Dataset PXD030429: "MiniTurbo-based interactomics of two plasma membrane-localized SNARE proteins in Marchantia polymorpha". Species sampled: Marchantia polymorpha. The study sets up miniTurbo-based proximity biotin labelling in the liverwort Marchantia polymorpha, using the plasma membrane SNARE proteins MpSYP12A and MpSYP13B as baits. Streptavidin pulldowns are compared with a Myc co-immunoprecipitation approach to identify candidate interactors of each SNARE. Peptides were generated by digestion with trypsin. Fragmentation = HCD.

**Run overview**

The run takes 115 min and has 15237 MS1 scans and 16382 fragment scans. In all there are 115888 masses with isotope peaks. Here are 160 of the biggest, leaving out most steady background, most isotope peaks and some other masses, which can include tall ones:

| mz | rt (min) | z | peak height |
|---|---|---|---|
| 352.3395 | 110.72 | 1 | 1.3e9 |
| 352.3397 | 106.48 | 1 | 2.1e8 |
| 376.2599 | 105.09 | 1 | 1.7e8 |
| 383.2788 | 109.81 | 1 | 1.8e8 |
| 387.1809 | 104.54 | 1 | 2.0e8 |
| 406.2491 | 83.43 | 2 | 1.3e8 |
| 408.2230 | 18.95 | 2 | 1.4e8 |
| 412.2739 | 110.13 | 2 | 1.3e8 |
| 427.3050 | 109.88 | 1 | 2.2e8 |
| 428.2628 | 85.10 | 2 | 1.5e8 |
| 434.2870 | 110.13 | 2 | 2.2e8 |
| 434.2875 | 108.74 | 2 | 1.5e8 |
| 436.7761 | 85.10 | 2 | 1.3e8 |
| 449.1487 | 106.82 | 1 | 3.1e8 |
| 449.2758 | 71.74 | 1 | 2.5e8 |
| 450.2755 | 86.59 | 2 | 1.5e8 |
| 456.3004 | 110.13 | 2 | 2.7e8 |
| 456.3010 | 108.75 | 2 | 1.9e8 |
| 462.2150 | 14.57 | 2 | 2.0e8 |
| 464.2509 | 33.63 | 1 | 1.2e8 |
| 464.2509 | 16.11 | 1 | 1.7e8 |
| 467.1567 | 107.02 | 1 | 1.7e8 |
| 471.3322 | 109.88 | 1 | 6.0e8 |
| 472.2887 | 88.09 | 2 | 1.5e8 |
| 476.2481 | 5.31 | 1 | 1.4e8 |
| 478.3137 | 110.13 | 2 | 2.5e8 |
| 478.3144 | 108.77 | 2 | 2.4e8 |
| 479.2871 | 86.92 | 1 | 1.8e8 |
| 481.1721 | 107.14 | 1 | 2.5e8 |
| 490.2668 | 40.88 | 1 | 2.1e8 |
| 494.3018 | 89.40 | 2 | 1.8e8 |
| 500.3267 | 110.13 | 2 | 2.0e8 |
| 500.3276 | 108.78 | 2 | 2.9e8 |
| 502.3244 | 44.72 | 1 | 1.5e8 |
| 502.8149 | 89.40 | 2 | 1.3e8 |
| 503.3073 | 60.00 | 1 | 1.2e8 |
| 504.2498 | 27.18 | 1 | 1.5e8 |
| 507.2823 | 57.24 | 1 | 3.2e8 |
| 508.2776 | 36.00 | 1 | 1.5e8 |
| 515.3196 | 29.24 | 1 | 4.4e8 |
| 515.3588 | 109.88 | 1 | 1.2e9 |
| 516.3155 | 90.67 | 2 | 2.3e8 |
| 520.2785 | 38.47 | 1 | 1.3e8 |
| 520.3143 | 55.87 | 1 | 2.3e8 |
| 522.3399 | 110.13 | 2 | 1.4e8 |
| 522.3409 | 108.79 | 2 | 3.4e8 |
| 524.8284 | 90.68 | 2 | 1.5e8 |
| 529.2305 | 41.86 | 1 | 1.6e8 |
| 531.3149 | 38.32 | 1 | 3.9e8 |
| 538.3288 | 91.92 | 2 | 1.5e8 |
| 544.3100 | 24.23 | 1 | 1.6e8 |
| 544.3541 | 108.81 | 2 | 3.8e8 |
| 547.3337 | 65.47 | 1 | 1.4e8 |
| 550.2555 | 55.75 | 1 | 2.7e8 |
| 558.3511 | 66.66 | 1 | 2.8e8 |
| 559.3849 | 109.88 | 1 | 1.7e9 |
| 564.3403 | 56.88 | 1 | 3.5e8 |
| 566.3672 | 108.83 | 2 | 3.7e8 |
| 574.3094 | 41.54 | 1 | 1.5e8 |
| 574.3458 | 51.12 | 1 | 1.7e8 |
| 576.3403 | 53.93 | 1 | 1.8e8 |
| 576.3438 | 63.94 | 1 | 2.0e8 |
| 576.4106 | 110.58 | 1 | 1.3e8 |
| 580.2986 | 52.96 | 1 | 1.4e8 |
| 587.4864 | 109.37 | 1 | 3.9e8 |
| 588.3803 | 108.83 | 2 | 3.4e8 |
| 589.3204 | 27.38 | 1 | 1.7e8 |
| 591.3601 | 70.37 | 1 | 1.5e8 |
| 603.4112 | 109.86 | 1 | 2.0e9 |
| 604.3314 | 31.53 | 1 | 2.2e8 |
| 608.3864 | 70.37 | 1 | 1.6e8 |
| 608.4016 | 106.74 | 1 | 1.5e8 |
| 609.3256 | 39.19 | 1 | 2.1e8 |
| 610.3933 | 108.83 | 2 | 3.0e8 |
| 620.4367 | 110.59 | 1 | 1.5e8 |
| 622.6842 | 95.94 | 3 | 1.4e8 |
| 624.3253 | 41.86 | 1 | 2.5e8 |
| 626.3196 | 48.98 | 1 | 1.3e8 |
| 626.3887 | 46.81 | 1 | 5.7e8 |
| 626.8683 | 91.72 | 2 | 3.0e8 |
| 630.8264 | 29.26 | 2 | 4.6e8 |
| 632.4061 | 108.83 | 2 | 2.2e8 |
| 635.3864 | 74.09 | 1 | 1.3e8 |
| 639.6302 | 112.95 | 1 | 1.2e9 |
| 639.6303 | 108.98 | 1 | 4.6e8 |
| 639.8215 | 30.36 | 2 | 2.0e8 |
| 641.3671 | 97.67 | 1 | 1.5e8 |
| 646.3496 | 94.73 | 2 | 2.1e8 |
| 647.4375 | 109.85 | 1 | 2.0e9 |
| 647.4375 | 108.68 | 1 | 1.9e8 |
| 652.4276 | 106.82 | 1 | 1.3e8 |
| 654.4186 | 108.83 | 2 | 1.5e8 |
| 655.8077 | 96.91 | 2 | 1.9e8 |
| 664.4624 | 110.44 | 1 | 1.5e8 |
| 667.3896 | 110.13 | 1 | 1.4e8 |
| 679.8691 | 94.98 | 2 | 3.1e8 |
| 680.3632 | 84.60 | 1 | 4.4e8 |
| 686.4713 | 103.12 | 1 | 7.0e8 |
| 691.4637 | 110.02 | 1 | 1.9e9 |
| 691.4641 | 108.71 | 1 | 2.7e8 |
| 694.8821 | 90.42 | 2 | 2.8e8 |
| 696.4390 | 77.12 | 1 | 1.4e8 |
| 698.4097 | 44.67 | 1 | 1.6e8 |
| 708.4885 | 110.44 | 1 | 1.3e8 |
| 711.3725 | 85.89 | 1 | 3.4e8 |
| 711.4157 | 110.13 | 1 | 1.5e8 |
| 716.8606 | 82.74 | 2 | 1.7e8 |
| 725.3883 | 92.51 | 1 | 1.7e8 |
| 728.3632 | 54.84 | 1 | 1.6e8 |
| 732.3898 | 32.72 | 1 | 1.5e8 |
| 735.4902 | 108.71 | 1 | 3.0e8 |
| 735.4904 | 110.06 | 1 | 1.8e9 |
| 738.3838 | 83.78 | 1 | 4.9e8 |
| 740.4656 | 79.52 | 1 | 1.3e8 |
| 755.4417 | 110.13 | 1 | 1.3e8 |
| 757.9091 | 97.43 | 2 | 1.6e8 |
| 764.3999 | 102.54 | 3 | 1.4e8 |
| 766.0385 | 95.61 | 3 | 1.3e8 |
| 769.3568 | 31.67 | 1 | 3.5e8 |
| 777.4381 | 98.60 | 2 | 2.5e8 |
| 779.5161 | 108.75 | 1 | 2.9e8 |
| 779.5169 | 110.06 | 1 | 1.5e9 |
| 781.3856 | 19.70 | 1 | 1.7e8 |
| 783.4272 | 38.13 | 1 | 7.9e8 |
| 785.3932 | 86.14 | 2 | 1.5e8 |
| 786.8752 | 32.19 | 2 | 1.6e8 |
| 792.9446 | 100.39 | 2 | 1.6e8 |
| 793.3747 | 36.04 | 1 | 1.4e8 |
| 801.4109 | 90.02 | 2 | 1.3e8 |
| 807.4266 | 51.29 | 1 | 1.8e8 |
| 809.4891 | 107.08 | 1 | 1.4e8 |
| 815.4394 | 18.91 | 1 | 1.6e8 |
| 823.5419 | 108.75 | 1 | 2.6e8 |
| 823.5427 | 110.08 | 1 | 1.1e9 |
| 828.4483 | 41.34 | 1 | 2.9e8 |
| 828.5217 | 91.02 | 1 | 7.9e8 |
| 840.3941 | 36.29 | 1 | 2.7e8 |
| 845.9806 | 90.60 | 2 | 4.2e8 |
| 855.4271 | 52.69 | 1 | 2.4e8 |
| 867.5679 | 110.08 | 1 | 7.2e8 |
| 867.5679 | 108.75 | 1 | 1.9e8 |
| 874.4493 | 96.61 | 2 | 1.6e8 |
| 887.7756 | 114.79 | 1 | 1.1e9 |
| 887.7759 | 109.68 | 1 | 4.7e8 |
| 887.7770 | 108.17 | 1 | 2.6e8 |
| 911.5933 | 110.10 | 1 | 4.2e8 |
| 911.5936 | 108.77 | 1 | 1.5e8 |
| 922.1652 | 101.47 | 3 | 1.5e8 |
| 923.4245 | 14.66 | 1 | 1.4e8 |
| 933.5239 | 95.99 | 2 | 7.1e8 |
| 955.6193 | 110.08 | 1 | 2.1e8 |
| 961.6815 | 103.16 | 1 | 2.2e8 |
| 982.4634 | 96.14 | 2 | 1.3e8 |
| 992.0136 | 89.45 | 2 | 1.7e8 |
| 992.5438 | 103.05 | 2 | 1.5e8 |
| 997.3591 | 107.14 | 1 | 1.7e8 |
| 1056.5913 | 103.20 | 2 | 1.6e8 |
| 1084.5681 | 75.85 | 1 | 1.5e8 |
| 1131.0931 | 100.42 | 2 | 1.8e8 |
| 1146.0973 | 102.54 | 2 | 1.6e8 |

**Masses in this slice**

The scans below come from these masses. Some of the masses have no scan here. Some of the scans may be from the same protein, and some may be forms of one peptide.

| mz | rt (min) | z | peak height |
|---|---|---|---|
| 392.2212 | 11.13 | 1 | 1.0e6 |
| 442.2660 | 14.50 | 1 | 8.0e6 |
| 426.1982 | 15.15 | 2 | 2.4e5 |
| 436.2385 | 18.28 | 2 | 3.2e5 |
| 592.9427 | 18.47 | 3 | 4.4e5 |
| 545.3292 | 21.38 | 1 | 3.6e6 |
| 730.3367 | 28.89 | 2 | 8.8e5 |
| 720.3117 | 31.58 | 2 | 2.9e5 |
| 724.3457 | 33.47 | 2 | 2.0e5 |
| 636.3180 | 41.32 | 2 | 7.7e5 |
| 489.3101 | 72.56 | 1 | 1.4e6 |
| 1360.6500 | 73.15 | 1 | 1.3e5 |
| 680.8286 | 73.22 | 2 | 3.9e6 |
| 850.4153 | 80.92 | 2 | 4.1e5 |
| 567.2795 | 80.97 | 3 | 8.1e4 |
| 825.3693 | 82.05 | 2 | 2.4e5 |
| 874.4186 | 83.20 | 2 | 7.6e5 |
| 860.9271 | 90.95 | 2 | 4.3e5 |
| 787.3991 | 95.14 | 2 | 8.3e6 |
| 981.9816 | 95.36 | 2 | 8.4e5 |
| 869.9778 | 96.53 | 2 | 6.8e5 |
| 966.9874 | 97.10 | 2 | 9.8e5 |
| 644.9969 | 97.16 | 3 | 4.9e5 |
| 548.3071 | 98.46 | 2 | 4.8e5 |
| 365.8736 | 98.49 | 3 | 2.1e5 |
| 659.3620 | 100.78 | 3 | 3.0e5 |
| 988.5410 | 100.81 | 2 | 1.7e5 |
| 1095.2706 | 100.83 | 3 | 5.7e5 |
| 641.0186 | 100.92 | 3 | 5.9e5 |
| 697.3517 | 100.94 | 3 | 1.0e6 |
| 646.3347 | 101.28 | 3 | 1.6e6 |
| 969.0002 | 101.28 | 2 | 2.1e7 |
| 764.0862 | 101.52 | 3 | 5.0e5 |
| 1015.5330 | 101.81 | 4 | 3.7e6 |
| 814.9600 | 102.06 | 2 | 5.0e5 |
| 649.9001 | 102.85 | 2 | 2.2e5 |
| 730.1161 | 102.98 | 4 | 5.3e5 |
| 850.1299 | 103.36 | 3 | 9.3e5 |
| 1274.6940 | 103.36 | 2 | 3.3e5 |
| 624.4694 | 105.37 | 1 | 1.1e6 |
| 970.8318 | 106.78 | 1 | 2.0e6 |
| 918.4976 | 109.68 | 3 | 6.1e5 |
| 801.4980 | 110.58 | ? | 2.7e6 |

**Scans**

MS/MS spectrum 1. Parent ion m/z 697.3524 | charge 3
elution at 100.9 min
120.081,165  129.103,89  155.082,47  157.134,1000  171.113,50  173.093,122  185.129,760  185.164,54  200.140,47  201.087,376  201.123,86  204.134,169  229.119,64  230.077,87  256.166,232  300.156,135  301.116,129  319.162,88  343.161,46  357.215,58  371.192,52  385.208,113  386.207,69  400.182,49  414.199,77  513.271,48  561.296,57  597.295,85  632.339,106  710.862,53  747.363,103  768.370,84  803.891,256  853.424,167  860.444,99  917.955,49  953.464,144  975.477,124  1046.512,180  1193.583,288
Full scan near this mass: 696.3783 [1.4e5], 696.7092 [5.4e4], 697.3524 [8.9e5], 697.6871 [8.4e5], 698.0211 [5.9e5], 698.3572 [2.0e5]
Rank 1: ALAEVADNIFADLDANKDGK (confidence 0.99)
What each peak is:
120.081  imm(F)
129.103  y1-18
157.134  a2
171.113  int. VA
173.093  int. AE-28
185.129  b2
201.087  int. AE
201.123  int. EV-28
204.134  y2
229.119  int. EV
230.077  int. DN
256.166  b3
300.156  int. AEV
301.116  int. ADN
319.162  y3
343.161  int. DNI
357.215  a4
371.192  int. AEVA
385.208  b4
400.182  int. VADN
414.199  int. ADNI
561.296  y5
597.295  y11(2+)
632.339  y6
710.862  y13(2+)
747.363  y7
768.370  y14(2+)
803.891  y15(2+)
853.424  y16(2+)
860.444  y8
917.955  y17(2+)
953.464  y18(2+)
975.477  y9
1046.512  y10
1193.583  y11

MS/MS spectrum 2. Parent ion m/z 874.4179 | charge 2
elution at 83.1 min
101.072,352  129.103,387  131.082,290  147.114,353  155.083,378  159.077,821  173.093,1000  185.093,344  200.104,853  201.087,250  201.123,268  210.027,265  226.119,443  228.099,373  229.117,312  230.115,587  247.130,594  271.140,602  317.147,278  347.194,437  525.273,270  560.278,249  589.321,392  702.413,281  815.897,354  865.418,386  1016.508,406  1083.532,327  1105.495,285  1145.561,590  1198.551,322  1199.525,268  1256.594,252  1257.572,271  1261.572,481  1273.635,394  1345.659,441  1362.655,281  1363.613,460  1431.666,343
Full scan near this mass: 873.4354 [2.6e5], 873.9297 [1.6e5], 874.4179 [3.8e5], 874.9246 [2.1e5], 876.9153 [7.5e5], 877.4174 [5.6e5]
Rank 1: SAASSAQEDAQLELAEK (confidence 0.99)
What each peak is:
101.072  imm(Q)
129.103  y1-18
131.082  a2
147.114  y1
159.077  b2
230.115  b3
317.147  b4
347.194  y3
589.321  y5
702.413  y6
865.418  precursor-18(2+)
1273.635  y11

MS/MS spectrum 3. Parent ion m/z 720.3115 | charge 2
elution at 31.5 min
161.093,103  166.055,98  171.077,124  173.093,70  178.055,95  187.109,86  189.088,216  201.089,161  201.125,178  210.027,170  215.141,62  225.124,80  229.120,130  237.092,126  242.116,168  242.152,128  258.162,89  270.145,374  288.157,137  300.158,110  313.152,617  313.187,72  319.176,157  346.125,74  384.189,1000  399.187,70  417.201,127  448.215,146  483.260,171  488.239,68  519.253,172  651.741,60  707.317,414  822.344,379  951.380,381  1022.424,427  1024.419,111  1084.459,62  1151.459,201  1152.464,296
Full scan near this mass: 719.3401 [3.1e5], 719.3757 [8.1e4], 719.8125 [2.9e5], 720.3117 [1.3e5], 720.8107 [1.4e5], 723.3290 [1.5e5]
Rank 1: TSVEAEDGMAESGR picked at isotope +1 (confidence 0.99)
What each peak is:
161.093  a2
171.077  b2-18
173.093  int. EA-28
187.109  int. SV
189.088  b2
201.089  int. EA
201.125  int. VE-28
229.120  int. VE
270.145  b3-18
288.157  b3
300.158  int. VEA
319.176  y3
399.187  b4-18
417.201  b4
448.215  y4
488.239  b5
519.253  y5
707.317  y7
822.344  y8
951.380  y9
1022.424  y10
1151.459  y11
1152.464  y11 13C

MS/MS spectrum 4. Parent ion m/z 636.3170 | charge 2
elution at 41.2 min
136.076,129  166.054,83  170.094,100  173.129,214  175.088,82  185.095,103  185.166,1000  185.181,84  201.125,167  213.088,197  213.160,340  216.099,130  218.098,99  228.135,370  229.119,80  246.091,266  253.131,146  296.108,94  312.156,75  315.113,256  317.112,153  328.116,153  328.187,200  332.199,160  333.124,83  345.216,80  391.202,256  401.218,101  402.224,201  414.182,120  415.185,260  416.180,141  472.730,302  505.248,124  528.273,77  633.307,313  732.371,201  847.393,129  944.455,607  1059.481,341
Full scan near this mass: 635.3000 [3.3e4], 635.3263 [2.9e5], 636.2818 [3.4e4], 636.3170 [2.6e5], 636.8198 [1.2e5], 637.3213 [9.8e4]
Rank 1: VIDPDVGAC(cam)PTK (confidence 0.99)
What each peak is:
185.095  int. DP-28
185.166  a2
201.125  int. ID-28
213.088  int. DP
213.160  b2
228.135  int. VGA
229.119  int. ID
312.156  int. PDV
328.116  int. DPD
328.187  b3
345.216  y3
472.730  y9(2+)
505.248  y4
633.307  y6
732.371  y7
847.393  y8
944.455  y9
1059.481  y10

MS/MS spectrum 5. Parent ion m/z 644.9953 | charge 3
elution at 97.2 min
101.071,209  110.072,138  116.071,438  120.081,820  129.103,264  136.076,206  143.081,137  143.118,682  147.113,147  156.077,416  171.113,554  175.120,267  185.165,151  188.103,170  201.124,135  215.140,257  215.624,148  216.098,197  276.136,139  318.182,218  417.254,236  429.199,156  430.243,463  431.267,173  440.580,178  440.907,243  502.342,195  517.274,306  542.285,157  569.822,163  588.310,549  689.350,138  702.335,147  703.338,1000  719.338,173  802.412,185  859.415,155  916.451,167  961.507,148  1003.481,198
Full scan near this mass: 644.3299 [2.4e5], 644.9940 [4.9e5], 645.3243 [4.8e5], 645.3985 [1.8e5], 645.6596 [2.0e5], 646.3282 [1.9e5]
Rank 1: AVEELFQLSNVDASPASR (confidence 0.99)
What each peak is:
101.071  imm(Q)
120.081  imm(F)
143.118  a2
171.113  b2
175.120  y1
201.124  int. LS
215.624  y4(2+)
276.136  int. FQ
429.199  b4
430.243  y4
517.274  y5
542.285  b5
588.310  y6
689.350  b6
703.338  y7
802.412  y8
916.451  y9
1003.481  y10

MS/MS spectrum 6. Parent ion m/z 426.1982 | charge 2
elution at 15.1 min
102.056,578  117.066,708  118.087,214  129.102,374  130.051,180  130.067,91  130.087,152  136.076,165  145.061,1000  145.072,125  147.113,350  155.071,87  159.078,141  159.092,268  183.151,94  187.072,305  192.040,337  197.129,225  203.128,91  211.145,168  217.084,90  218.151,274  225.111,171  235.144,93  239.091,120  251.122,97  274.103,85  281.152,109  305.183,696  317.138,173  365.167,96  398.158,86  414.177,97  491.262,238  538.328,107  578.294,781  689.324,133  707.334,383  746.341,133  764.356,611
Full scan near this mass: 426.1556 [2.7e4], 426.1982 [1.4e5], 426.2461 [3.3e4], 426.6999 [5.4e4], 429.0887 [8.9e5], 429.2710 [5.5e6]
Rank 1: SGESWSAK (confidence 0.99)
What each peak is:
102.056  imm(E)
117.066  a2
129.102  y1-18
130.087  y1-17
145.061  b2
147.113  y1
159.078  int. SA
159.092  imm(W)
187.072  int. GE
217.084  int. ES
218.151  y2
274.103  b3
305.183  y3
491.262  y4
578.294  y5
689.324  y6-18
707.334  y6
746.341  y7-18
764.356  y7

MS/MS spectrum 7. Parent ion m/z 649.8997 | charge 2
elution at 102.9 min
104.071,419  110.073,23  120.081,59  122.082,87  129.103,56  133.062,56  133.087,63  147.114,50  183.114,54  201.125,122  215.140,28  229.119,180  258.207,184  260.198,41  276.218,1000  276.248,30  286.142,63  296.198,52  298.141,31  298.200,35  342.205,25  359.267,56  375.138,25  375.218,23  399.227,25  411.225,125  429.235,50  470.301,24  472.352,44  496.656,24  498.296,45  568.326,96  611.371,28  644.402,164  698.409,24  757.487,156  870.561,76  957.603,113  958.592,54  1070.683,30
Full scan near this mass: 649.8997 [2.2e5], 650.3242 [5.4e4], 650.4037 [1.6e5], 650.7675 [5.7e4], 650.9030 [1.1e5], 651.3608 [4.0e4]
Rank 1: LDLSILGDIVLK (confidence 0.99)
What each peak is:
129.103  y1-18
147.114  y1
201.125  a2
229.119  b2
260.198  y2
286.142  int. LGD
342.205  b3
359.267  y3
399.227  int. ILGD
411.225  b4-18
429.235  b4
470.301  y9-18(2+)
472.352  y4
644.402  y6
757.487  y7
870.561  y8
957.603  y9
1070.683  y10

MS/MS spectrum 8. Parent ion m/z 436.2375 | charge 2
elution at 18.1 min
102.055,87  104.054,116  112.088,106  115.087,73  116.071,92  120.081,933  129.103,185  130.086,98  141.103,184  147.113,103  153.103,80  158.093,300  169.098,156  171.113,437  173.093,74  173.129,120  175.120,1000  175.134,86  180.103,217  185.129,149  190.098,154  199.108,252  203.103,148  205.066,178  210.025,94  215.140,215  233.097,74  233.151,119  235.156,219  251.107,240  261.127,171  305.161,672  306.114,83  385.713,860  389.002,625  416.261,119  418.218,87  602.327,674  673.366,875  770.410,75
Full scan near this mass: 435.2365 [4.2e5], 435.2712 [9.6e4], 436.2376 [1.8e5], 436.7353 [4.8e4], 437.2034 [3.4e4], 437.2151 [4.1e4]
Rank 1: TPAGELQR (confidence 0.99)
What each peak is:
102.055  imm(E)
112.088  imm(R-17)
141.103  int. PA-28
158.093  y1-17
169.098  int. PA
171.113  a2
175.120  y1
199.108  b2
385.713  y7(2+)
416.261  y3
602.327  y5
673.366  y6
770.410  y7

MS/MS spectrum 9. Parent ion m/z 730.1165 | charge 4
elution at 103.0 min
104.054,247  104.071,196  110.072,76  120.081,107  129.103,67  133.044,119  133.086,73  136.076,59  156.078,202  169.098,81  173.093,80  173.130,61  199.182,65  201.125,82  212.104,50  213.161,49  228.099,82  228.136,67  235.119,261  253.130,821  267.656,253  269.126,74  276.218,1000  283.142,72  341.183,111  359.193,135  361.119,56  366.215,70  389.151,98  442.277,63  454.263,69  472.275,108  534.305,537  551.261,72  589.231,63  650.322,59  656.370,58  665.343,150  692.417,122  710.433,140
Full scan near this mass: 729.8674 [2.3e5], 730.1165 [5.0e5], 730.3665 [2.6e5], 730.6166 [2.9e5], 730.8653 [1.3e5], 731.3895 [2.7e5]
Rank 1: unassigned

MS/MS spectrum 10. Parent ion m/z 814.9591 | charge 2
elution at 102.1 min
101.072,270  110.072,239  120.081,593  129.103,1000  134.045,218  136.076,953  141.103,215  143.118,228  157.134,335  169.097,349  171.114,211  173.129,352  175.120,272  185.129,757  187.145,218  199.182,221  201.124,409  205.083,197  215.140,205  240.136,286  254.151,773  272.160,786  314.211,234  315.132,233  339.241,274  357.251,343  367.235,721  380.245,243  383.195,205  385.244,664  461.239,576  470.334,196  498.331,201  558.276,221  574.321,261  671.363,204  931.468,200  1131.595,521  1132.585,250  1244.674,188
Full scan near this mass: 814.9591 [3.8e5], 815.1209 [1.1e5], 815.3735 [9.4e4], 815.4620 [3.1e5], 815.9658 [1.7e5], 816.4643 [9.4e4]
Rank 1: IASLISLEDILKQAD (confidence 0.99)
What each peak is:
101.072  imm(Q)
134.045  y1
157.134  a2
173.129  int. SL-28
185.129  b2
201.124  int. SL
205.083  y2
254.151  b3-18
272.160  b3
314.211  int. SLI
315.132  y3-18
357.251  a4
367.235  b4-18
385.244  b4
461.239  y4
470.334  a5
498.331  b5
574.321  y5
931.468  y8
1131.595  y10
1244.674  y11

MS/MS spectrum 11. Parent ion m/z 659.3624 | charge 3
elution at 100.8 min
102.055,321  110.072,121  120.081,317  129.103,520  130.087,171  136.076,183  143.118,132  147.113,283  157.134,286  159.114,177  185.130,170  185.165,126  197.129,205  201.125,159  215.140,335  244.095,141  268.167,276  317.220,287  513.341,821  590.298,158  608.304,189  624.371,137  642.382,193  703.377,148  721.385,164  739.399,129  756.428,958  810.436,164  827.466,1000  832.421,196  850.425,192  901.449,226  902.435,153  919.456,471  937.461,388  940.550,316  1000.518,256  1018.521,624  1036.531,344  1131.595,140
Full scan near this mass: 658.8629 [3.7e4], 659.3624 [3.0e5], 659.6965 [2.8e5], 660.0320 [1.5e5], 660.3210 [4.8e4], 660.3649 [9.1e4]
Rank 1: ELLDHLESVLANEPVAVK (confidence 0.99)
What each peak is:
102.055  a1
110.072  imm(H)
129.103  y1-18
130.087  y1-17
147.113  y1
157.134  int. LA-28
159.114  y3(2+)
185.130  int. LA
197.129  int. PV
215.140  a2
244.095  int. NE
268.167  int. PVA
317.220  y3
513.341  y5
590.298  b5-18
608.304  b5
624.371  y6-18
642.382  y6
703.377  b6-18
721.385  b6
739.399  y7-17
756.428  y7
810.436  y8-17
827.466  y8
832.421  b7-18
850.425  b7
919.456  b8-18
937.461  b8
940.550  y9
1018.521  b9-18
1036.531  b9
1131.595  b10-18

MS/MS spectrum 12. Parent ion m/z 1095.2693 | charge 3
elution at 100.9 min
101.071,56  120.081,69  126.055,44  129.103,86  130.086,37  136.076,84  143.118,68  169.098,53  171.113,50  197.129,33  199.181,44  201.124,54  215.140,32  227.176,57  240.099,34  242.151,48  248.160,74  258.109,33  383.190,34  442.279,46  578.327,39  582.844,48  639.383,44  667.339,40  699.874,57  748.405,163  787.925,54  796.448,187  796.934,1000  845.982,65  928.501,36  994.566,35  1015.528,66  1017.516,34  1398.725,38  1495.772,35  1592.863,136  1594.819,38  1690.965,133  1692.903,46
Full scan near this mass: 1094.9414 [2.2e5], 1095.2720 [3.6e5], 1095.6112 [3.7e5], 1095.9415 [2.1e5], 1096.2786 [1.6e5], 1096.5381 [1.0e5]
Rank 1: SELRPAVLQLGLEQGVPPPSAKPEADELITK picked at isotope +1 (confidence 0.90)
What each peak is:
101.071  imm(Q)
129.103  y1-18
130.086  y1-17
143.118  int. AV-28
169.098  int. PA
171.113  int. AV
197.129  int. VP
199.181  int. LI-28
215.140  int. IT
227.176  int. LI
240.099  int. EQ-18
242.151  int. LQ
248.160  y2
258.109  int. EQ
578.327  int. PPPSAK
582.844  b11(2+)
639.383  b12(2+)
699.874  y13(2+)
748.405  y14(2+)
787.925  b15-17(2+)
796.448  b15(2+)
796.934  y15(2+)
845.982  b16(2+)
994.566  b9
1015.528  y9
1398.725  y13
1495.772  y14
1592.863  y15
1690.965  b16

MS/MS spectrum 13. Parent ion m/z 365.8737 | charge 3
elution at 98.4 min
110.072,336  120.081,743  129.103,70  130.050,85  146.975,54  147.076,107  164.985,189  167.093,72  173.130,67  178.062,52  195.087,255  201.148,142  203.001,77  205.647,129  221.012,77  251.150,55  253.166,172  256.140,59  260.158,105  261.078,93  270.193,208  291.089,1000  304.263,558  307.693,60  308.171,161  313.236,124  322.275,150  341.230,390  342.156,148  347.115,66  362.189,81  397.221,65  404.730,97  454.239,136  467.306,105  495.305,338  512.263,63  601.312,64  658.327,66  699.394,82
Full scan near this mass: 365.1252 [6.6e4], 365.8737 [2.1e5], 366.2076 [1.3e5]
Rank 1: IRAPGFGHLQ (confidence 0.99)
What each peak is:
110.072  imm(H)
120.081  imm(F)
130.050  y1-17
147.076  y1
167.093  int. GH-28
195.087  int. GH
251.150  int. HL
253.166  b2-17
260.158  y2
270.193  b2
308.171  int. GHL
313.236  a3
341.230  b3
342.156  int. FGH
397.221  y3
454.239  y4
467.306  a5
495.305  b5
601.312  y5
658.327  y6
699.394  b7

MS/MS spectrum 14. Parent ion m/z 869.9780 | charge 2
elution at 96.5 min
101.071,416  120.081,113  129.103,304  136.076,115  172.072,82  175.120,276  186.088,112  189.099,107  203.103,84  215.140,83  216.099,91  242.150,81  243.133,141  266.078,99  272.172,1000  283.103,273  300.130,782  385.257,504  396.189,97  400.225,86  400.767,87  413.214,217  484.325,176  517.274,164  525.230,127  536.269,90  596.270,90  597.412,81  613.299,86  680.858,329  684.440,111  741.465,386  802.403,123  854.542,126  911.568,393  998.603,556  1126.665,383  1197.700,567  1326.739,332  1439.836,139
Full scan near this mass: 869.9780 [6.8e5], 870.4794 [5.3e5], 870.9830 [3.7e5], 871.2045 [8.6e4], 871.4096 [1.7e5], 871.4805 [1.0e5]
Rank 1: NGQLEAQSGLGSIVLPR (confidence 0.99)
What each peak is:
101.071  imm(Q)
172.072  b2
175.120  y1
186.088  int. GQ
215.140  int. LE-28
216.099  int. QS
242.150  int. QL
243.133  int. LE
272.172  y2
283.103  b3-17
300.130  b3
385.257  y3
396.189  b4-17
413.214  b4
484.325  y4
525.230  b5-17
596.270  b6-17
597.412  y5
613.299  b6
684.440  y6
741.465  y7
854.542  y8
911.568  y9
998.603  y10
1126.665  y11
1197.700  y12
1326.739  y13
1439.836  y14

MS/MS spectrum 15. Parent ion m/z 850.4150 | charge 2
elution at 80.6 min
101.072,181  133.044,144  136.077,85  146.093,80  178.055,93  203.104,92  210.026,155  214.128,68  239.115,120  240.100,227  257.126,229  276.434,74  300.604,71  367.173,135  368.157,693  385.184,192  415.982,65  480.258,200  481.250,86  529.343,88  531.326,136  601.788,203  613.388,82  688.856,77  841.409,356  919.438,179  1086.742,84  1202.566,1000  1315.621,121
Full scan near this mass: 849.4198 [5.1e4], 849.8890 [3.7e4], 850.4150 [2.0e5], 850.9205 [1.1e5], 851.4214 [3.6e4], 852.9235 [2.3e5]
Rank 1: QQQLPGESADDLGVSR (confidence 0.90)
What each peak is:
101.072  a1
239.115  b2-18
240.100  b2-17
257.126  b2
367.173  b3-18
368.157  b3-17
385.184  b3
480.258  b4-18
531.326  y5
601.788  y12(2+)
841.409  precursor-18(2+)
1202.566  y12

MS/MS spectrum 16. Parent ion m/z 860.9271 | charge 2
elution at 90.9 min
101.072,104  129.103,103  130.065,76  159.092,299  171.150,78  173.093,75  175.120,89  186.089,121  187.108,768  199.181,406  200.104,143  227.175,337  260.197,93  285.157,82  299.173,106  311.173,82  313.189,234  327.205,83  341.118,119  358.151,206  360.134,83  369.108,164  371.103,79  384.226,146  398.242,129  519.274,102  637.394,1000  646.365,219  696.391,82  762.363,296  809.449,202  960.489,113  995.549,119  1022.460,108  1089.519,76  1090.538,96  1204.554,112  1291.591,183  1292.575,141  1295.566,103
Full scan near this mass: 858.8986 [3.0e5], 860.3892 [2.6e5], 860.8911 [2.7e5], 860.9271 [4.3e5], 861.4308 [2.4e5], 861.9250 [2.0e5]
Rank 1: IIAQC(cam)LNDM(ox)PTGMIK (confidence 0.90)
What each peak is:
101.072  imm(Q)
129.103  y1-18
199.181  a2
227.175  b2
260.197  y2
646.365  y6
1022.460  y9
1295.566  y11

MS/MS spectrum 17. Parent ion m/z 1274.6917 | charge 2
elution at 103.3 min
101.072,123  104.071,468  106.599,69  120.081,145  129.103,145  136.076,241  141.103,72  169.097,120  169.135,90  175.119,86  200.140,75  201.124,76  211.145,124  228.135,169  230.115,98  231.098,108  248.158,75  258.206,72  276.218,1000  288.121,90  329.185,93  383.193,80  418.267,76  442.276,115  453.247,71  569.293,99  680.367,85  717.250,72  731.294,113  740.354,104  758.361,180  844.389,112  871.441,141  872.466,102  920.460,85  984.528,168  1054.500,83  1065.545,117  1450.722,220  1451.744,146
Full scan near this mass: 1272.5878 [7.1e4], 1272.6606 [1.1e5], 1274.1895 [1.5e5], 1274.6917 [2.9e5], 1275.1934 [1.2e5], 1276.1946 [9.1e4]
Rank 1: SAAVSEAAALLLGTQVSAQVFDSAIK picked at isotope +1 (confidence 0.85)
What each peak is:
101.072  imm(Q)
120.081  imm(F)
129.103  y1-18
230.115  b3
288.121  int. SEA
329.185  b4
418.267  y4
680.367  y6
740.354  b9-18
758.361  b9
871.441  b10
984.528  b11
1065.545  y10

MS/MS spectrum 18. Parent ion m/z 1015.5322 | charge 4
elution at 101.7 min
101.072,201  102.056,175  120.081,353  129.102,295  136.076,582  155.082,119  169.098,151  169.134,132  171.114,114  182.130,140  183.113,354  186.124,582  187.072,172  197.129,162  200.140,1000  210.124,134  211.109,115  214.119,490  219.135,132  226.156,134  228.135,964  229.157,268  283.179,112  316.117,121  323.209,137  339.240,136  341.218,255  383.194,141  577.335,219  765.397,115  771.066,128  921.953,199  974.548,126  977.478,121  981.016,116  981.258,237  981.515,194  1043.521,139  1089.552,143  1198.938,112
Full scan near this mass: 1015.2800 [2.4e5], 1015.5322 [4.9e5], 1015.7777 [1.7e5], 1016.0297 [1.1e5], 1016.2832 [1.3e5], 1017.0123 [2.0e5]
Rank 1: no peptide assigned

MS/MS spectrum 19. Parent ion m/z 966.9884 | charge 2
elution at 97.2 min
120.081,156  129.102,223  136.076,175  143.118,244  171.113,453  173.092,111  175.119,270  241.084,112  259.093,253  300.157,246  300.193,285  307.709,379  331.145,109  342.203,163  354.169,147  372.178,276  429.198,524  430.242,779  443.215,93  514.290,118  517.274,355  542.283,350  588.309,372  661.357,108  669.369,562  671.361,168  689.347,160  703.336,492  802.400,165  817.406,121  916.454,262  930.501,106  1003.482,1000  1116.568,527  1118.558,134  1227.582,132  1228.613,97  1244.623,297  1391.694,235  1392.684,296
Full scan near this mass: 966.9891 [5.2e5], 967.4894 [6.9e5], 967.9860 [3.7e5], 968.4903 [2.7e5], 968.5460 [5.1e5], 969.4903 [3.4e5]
Same neutral mass as scan 5, at another charge and at about the same time. Recurring here: scan 5's y1, y4, y5, y6, y7, y8, y9 and y10.
Rank 1: AVEELFQLSNVDASPASR (confidence 0.99)
What each peak is:
120.081  imm(F)
143.118  a2
171.113  b2
175.119  y1
241.084  int. EE-18
259.093  int. EE
300.157  b3
354.169  int. EEL-18
372.178  int. EEL
429.198  b4
430.242  y4
514.290  a5
517.274  y5
542.283  b5
588.309  y6
661.357  a6
689.347  b6
703.336  y7
802.400  y8
817.406  b7
916.454  y9
930.501  b8
1003.482  y10
1116.568  y11
1244.623  y12
1391.694  y13

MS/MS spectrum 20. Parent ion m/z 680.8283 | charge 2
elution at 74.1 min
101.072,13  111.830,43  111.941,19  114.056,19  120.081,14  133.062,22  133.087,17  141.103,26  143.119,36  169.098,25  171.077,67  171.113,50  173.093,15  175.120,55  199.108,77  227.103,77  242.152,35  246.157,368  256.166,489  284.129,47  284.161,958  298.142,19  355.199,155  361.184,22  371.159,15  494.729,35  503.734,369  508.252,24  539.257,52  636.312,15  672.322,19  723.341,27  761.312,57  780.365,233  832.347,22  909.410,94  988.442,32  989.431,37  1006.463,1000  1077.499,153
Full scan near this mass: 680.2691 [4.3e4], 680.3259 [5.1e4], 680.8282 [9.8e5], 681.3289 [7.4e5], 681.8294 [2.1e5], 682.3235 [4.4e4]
Rank 1: (ac)-AGLAPEGSQFDAR (confidence 0.99)
What each peak is:
101.072  imm(Q)
114.056  b1
120.081  imm(F)
141.103  int. AP-28
143.119  int. GL-28
169.098  int. AP
171.077  b2
171.113  int. GL
175.120  y1
199.108  int. PE-28
227.103  int. PE
242.152  int. GLA
246.157  y2
256.166  a3
284.161  b3
298.142  int. APE
355.199  b4
361.184  y3
371.159  int. PEGS
494.729  y9-18(2+)
503.734  y9(2+)
508.252  y4
539.257  y10(2+)
636.312  y5
672.322  precursor-17(2+)
723.341  y6
780.365  y7
909.410  y8
989.431  y9-17
1006.463  y9
1077.499  y10

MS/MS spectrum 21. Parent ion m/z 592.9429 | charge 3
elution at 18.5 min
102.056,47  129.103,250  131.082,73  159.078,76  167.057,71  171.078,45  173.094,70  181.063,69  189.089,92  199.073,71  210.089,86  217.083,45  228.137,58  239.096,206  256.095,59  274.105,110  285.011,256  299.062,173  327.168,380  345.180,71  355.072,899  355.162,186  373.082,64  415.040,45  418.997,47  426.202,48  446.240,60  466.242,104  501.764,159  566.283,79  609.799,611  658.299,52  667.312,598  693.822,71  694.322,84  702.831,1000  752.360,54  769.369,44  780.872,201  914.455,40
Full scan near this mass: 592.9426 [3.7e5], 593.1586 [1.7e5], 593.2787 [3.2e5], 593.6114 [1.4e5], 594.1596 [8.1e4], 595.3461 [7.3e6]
Rank 1: ESGVADSEAGSNARPSSR (confidence 0.99)
What each peak is:
102.056  a1
189.089  a2
199.073  b2-18
217.083  b2
228.137  int. GVA
256.095  b3-18
274.105  b3
355.162  b4-18
426.202  b5-18
446.240  y4
466.242  y9(2+)
501.764  y10(2+)
566.283  y11(2+)
609.799  y12(2+)
658.299  y13-18(2+)
667.312  y13(2+)
693.822  y14-18(2+)
694.322  y14-17(2+)
702.831  y14(2+)
752.360  y15(2+)
780.872  y16(2+)
914.455  y9-17

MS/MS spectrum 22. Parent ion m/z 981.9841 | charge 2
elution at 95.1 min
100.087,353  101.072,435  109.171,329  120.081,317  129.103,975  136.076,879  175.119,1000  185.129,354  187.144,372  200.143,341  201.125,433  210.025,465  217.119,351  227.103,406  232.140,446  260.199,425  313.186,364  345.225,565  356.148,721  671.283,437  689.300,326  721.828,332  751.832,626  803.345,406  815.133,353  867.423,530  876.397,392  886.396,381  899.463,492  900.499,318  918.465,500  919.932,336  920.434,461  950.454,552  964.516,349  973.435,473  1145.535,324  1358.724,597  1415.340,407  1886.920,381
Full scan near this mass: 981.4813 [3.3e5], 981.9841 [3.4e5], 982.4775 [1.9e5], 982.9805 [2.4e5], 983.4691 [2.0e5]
Rank 1: unknown

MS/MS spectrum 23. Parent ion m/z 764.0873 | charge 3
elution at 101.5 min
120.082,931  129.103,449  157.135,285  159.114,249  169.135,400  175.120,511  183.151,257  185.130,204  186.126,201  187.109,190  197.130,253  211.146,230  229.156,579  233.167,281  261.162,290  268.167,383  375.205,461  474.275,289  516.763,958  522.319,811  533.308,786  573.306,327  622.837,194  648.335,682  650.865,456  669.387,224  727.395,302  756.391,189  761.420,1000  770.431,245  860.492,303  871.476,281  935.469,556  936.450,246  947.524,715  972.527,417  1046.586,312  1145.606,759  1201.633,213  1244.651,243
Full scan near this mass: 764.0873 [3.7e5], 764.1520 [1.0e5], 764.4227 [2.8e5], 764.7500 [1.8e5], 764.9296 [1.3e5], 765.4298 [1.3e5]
Rank 1: AIANALHDEPIVVSVLDGSTIR (confidence 0.99)
What each peak is:
157.135  a2
159.114  int. VS-28
175.120  y1
183.151  int. PI-28
185.130  b2
186.126  y3-18(2+)
187.109  int. VS
211.146  int. PI
516.763  b10(2+)
533.308  y5
573.306  b11(2+)
622.837  b12(2+)
648.335  y6
761.420  y7
860.492  y8
935.469  b9
947.524  y9
1046.586  y10
1145.606  b11

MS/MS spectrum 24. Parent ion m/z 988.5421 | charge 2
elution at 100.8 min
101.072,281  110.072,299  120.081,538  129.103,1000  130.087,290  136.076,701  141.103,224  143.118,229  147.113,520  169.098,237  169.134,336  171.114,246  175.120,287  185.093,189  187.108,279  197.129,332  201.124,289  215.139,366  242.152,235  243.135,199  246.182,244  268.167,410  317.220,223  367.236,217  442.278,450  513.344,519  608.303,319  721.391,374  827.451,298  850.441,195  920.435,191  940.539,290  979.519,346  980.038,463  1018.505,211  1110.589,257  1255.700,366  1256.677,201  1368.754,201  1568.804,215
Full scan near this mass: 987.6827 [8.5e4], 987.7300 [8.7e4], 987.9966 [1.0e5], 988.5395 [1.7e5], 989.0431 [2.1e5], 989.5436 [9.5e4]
Same neutral mass as scan 11, at another charge and at about the same time. The peaks in common include scan 11's b5, b6, b7, y1, y3, y5, y8 and y9.
Rank 1: ELLDHLESVLANEPVAVK (confidence 0.99)
What each peak is:
110.072  imm(H)
129.103  y1-18
130.087  y1-17
143.118  int. VA-28
147.113  y1
169.098  int. SV-18
169.134  int. PV-28
171.114  int. VA
187.108  int. SV
197.129  int. PV
215.139  a2
243.135  b2
246.182  y2
268.167  int. PVA
317.220  y3
367.236  int. PVAV
513.344  y5
608.303  b5
721.391  b6
827.451  y8
850.441  b7
940.539  y9
979.519  precursor-18(2+)
980.038  precursor-17(2+)
1018.505  b9-18
1255.700  y12
1368.754  y13

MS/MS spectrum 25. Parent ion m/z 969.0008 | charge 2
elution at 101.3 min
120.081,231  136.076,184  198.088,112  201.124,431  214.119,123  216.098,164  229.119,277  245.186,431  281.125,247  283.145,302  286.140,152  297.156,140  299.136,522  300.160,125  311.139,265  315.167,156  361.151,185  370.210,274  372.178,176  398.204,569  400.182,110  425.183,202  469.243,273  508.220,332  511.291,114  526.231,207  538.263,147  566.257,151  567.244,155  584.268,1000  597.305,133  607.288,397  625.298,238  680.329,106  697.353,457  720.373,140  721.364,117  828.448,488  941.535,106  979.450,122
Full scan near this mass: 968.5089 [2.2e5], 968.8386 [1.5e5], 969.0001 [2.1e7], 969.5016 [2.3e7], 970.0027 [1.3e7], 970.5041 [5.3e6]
Rank 1: FYNTVIEELPSNVADLL (confidence 0.90)
What each peak is:
120.081  imm(F)
136.076  imm(Y)
245.186  y2
281.125  int. PSN-18
283.145  a2
286.140  int. VAD
297.156  int. NTV-18
299.136  int. PSN
311.139  b2
315.167  int. NTV
372.178  int. IEE
398.204  int. PSNV
400.182  int. NVAD
425.183  b3
469.243  int. PSNVA
508.220  b4-18
526.231  b4
584.268  int. PSNVAD
597.305  a5
607.288  b5-18
625.298  b5
720.373  b6-18
721.364  b6-17
828.448  y8
941.535  y9
979.450  b8-17

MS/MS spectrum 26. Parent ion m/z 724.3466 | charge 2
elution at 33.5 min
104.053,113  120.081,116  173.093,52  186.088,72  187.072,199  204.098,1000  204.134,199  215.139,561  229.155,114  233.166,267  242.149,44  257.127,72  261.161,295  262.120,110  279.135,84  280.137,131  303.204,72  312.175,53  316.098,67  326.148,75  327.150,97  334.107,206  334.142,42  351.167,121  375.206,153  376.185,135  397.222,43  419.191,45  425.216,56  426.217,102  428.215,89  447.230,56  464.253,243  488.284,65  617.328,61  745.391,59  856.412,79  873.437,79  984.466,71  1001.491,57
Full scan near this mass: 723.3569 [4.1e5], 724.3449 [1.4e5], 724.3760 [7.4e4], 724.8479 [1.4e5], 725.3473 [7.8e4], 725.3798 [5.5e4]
Rank 1: MSDLQQQEGQVGK (confidence 0.99)
What each peak is:
104.053  imm(M)
204.134  y2
303.204  y3
316.098  b3-18
334.107  b3
428.215  y8-18(2+)
488.284  y5
617.328  y6
745.391  y7
856.412  y8-17
873.437  y8
984.466  y9-17
1001.491  y9

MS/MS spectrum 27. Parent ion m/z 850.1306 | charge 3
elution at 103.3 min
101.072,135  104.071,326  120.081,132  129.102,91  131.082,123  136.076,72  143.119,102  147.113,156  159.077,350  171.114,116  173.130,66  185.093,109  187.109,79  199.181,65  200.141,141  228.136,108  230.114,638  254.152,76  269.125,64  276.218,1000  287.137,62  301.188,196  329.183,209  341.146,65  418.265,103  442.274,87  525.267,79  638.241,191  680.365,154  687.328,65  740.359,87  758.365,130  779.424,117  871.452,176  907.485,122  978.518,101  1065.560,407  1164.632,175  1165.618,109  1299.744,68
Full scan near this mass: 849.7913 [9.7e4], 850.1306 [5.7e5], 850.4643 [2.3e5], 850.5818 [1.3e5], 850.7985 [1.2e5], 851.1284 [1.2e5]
Rank 1: SAAVSEAAALLLGTQVSAQVFDSAIK picked at isotope +1 (confidence 0.99)
What each peak is:
101.072  imm(Q)
120.081  imm(F)
129.102  y1-18
131.082  a2
143.119  int. AV-28
147.113  y1
159.077  b2
171.114  int. AV
187.109  int. VS
200.141  int. QV-28
228.136  int. QV
230.114  b3
269.125  int. GTQ-18
287.137  int. GTQ
301.188  a4
329.183  b4
418.265  y4
680.365  y6
687.328  b8
740.359  b9-18
758.365  b9
779.424  y7
871.452  b10
907.485  y8
978.518  y9
1065.560  y10
1164.632  y11

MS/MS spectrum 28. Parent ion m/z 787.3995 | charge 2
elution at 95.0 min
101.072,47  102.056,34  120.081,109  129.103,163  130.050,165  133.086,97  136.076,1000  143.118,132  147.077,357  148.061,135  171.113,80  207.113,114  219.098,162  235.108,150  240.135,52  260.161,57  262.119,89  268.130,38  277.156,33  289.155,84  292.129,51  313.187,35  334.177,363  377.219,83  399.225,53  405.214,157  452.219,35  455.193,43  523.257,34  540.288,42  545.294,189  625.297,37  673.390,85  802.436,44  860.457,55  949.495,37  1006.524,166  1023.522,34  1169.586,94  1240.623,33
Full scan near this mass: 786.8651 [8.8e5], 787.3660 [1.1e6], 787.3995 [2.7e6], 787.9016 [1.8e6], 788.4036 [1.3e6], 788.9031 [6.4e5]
Rank 1: GIYAYGFEKPSTIQ (confidence 0.99)
What each peak is:
101.072  imm(Q)
102.056  imm(E)
120.081  imm(F)
130.050  y1-17
136.076  imm(Y)
143.118  a2
147.077  y1
171.113  b2
207.113  int. YA-28
235.108  int. YA
260.161  y2
277.156  int. IY
292.129  int. AYG
313.187  int. KPS
334.177  b3
377.219  a4
399.225  int. PSTI
405.214  b4
455.193  int. YAYG
545.294  y5
625.297  b6
673.390  y6
802.436  y7
949.495  y8
1006.524  y9
1169.586  y10
1240.623  y11

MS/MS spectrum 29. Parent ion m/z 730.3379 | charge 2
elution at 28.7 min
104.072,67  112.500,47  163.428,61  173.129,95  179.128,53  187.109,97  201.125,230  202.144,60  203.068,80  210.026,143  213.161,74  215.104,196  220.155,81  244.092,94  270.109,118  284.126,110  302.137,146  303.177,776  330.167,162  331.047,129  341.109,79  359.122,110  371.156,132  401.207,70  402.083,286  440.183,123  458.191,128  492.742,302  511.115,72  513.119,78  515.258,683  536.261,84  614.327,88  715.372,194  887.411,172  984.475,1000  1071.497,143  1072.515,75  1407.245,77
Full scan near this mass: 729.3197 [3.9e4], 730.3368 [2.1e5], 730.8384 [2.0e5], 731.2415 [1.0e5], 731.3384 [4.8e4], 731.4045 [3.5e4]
Rank 1: VDSSSPGDTVPDQR (confidence 0.99)
What each peak is:
173.129  int. TV-28
187.109  a2
201.125  int. TV
203.068  int. DS
215.104  b2
244.092  int. DQ
270.109  int. PGD
284.126  b3-18
302.137  b3
303.177  y2
371.156  b4-18
458.191  b5-18
492.742  y9(2+)
515.258  y4
536.261  y10(2+)
614.327  y5
715.372  y6
887.411  y8
984.475  y9
1071.497  y10

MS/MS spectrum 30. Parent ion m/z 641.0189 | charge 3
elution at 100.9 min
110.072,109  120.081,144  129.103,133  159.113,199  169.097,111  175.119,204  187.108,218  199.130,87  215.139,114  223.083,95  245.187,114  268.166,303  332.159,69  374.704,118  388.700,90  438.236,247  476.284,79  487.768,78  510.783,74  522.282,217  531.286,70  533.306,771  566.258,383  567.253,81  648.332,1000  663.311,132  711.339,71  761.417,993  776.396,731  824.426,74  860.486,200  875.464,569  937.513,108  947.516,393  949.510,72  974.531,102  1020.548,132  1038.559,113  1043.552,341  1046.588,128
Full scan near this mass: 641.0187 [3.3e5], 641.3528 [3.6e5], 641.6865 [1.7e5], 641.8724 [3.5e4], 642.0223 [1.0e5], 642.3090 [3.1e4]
Compared with scan 23, this peptide measures about 369.21 Da lighter. Shared peaks include scan 23's y1, y5, y6, y7, y8, y9 and y10. Shifted by that mass, divided by the ion's charge: scan 23's b9 to 566.258 (b5 here), b10(2+) to 332.159 (b6(2+) here), b11 to 776.396 (b7 here), b11(2+) to 388.700 (b7(2+) here), b12(2+) to 438.236 (b8(2+) here).
Rank 1: ALHDEPIVVSVLDGSTIR (confidence 0.99)
What each peak is:
110.072  imm(H)
159.113  int. VS-28
169.097  int. VS-18
175.119  y1
187.108  int. VS
215.139  int. TI
332.159  b6(2+)
388.700  b7(2+)
438.236  b8(2+)
476.284  y4
487.768  b9(2+)
522.282  b10-18(2+)
531.286  b10(2+)
533.306  y5
566.258  b5
648.332  y6
663.311  b6
761.417  y7
776.396  b7
860.486  y8
875.464  b8
947.516  y9
974.531  b9
1043.552  b10-18
1046.588  y10

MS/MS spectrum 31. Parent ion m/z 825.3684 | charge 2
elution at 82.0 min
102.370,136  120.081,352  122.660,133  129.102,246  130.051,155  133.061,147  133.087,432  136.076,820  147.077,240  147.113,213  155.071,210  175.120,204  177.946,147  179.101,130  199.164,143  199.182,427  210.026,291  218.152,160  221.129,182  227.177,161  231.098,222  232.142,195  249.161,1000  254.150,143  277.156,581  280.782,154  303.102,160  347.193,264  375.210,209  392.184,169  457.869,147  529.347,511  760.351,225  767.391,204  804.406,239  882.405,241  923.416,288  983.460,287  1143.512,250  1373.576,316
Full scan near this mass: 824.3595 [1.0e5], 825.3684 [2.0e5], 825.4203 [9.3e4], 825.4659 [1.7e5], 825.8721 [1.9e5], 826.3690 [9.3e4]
Rank 1: LYTEC(cam)TDGSYIEAK (confidence 0.99)
What each peak is:
129.102  y1-18
136.076  imm(Y)
147.113  y1
218.152  y2
231.098  int. TE
249.161  a2
277.156  b2
347.193  y3
767.391  y7
882.405  y8
983.460  y9
1143.512  y10
1373.576  y12

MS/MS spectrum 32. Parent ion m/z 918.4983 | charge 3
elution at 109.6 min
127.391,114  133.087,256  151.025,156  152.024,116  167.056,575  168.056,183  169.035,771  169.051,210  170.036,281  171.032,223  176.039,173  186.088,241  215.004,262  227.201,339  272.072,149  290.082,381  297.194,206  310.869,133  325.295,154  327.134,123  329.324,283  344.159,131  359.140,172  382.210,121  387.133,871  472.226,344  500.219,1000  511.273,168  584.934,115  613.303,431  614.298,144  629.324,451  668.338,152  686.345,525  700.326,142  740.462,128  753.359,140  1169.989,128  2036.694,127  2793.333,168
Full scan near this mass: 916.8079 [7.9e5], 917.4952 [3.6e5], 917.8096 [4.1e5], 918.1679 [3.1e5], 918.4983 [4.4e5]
Rank 1: no reliable match

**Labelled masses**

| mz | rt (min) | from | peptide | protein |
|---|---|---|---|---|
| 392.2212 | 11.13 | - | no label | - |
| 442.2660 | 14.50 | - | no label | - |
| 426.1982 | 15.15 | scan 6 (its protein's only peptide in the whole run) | SGESWSAK | 60S acidic ribosomal protein P3 (A0A176WHU5) (rests on one peptide) |
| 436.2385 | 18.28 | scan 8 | TPAGELQR | Kinesin motor domain-containing protein (A0A176WHD9) |
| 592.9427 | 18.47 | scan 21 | ESGVADSEAGSNARPSSR | Uncharacterized protein (A0A176W5V1) |
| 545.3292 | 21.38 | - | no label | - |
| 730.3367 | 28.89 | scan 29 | VDSSSPGDTVPDQR | Uncharacterized protein (A0A176W5V1) |
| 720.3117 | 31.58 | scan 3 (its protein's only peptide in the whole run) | TSVEAEDGMAESGR picked at isotope +1 | Deoxynucleoside kinase domain-containing protein (A0A176W368) (rests on one peptide) |
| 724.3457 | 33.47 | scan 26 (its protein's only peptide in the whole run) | MSDLQQQEGQVGK | Structural maintenance of chromosomes protein (A0AAF6BGP3) (rests on one peptide) |
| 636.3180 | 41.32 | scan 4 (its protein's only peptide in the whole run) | VIDPDVGAC(cam)PTK | Subtilisin-like protease (A0AAF6BFT9) (rests on one peptide) |
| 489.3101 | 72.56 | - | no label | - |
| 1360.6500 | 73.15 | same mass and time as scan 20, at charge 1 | (ac)-AGLAPEGSQFDAR | RNA helicase (A0A176VKJ8) |
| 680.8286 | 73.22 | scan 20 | (ac)-AGLAPEGSQFDAR | RNA helicase (A0A176VKJ8) |
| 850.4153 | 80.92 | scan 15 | QQQLPGESADDLGVSR | Uncharacterized protein (A0A176W5V1) |
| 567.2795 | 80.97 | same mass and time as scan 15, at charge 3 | QQQLPGESADDLGVSR | Uncharacterized protein (A0A176W5V1) |
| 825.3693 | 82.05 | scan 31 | LYTEC(cam)TDGSYIEAK | alpha,alpha-trehalose-phosphate synthase (UDP-forming) (A0A176WKJ3) |
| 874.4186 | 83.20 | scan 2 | SAASSAQEDAQLELAEK | Kinesin motor domain-containing protein (A0A176WHD9) |
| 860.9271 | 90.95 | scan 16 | IIAQC(cam)LNDM(ox)PTGMIK | NADH dehydrogenase [ubiquinone] iron-sulfur protein 2 (A0A176W783) |
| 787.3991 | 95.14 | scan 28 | GIYAYGFEKPSTIQ | RNA helicase (A0A176VKJ8) |
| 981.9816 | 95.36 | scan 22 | no label | - |
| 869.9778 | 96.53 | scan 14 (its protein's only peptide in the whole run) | NGQLEAQSGLGSIVLPR | Deoxynucleoside kinase domain-containing protein (A0A176W368) (rests on one peptide) |
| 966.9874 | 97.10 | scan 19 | AVEELFQLSNVDASPASR | Kinesin motor domain-containing protein (A0A176WHD9) |
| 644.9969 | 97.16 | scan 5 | AVEELFQLSNVDASPASR | Kinesin motor domain-containing protein (A0A176WHD9) |
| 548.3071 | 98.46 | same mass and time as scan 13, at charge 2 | IRAPGFGHLQ | NADH dehydrogenase [ubiquinone] iron-sulfur protein 2 (A0A176W783) |
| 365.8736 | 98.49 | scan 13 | IRAPGFGHLQ | NADH dehydrogenase [ubiquinone] iron-sulfur protein 2 (A0A176W783) |
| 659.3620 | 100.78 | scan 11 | ELLDHLESVLANEPVAVK | alpha,alpha-trehalose-phosphate synthase (UDP-forming) (A0A176WKJ3) |
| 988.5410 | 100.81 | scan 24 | ELLDHLESVLANEPVAVK | alpha,alpha-trehalose-phosphate synthase (UDP-forming) (A0A176WKJ3) |
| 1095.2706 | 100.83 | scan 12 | SELRPAVLQLGLEQGVPPPSAKPEADELITK picked at isotope +1 | EF-hand domain-containing protein (A0A176WMY0) |
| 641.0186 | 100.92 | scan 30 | ALHDEPIVVSVLDGSTIR | EF-hand domain-containing protein (A0A176WMY0) |
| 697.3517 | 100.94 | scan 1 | ALAEVADNIFADLDANKDGK | EF-hand domain-containing protein (A0A176WMY0) |
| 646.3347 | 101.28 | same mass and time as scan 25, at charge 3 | FYNTVIEELPSNVADLL | RNA helicase (A0A176VKJ8) |
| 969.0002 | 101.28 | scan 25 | FYNTVIEELPSNVADLL | RNA helicase (A0A176VKJ8) |
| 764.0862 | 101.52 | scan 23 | AIANALHDEPIVVSVLDGSTIR | EF-hand domain-containing protein (A0A176WMY0) |
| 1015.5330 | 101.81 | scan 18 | no label | - |
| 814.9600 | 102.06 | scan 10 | IASLISLEDILKQAD | Kinesin motor domain-containing protein (A0A176WHD9) |
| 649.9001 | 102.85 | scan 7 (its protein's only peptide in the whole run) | LDLSILGDIVLK | Peptidase A1 domain-containing protein (A0AAF6B3Q7) (rests on one peptide) |
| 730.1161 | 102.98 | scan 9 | no label | - |
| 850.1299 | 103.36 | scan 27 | SAAVSEAAALLLGTQVSAQVFDSAIK picked at isotope +1 | EF-hand domain-containing protein (A0A176WMY0) |
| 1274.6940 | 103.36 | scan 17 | SAAVSEAAALLLGTQVSAQVFDSAIK picked at isotope +1 | EF-hand domain-containing protein (A0A176WMY0) |
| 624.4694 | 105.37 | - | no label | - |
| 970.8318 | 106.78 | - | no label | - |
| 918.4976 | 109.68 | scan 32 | no label | - |
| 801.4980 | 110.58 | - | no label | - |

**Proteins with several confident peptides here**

- Scans 1, 12, 17, 23, 27 and 30: 5 peptides of EF-hand domain-containing protein (AXG93_2953s1030, A0A176WMY0). These scans cover residues 48-73, 98-119, 150-180 and 241-260 of its 341 residues.
- Scans 2, 5, 8, 10 and 19: 4 peptides of Kinesin motor domain-containing protein (AXG93_3242s1210, A0A176WHD9). These scans cover residues 274-291, 477-493, 874-881 and 1018-1032 of its 1271 residues.
- Scans 3 and 14: 2 peptides of Deoxynucleoside kinase domain-containing protein (AXG93_4762s1050, A0A176W368). These scans cover residues 360-373 and 644-660 of its 691 residues.
- Scans 11, 24 and 31: 2 peptides of alpha,alpha-trehalose-phosphate synthase (UDP-forming) (AXG93_2852s1030, A0A176WKJ3). These scans cover residues 686-699 and 721-738 of its 886 residues.
- Scans 13 and 16: 2 peptides of NADH dehydrogenase [ubiquinone] iron-sulfur protein 2 (AXG93_3036s1170, A0A176W783). These scans cover residues 348-362 and 429-438 of its 468 residues.
- Scans 15, 21 and 29: 3 peptides of Uncharacterized protein (AXG93_115s1070, A0A176W5V1). These scans cover residues 390-405, 620-637 and 690-703 of its 1081 residues.
- Scans 20, 25 and 28: 3 peptides of RNA helicase (AXG93_3661s1020, A0A176VKJ8). These scans cover residues 50-62, 102-115 and 445-461 of its 461 residues.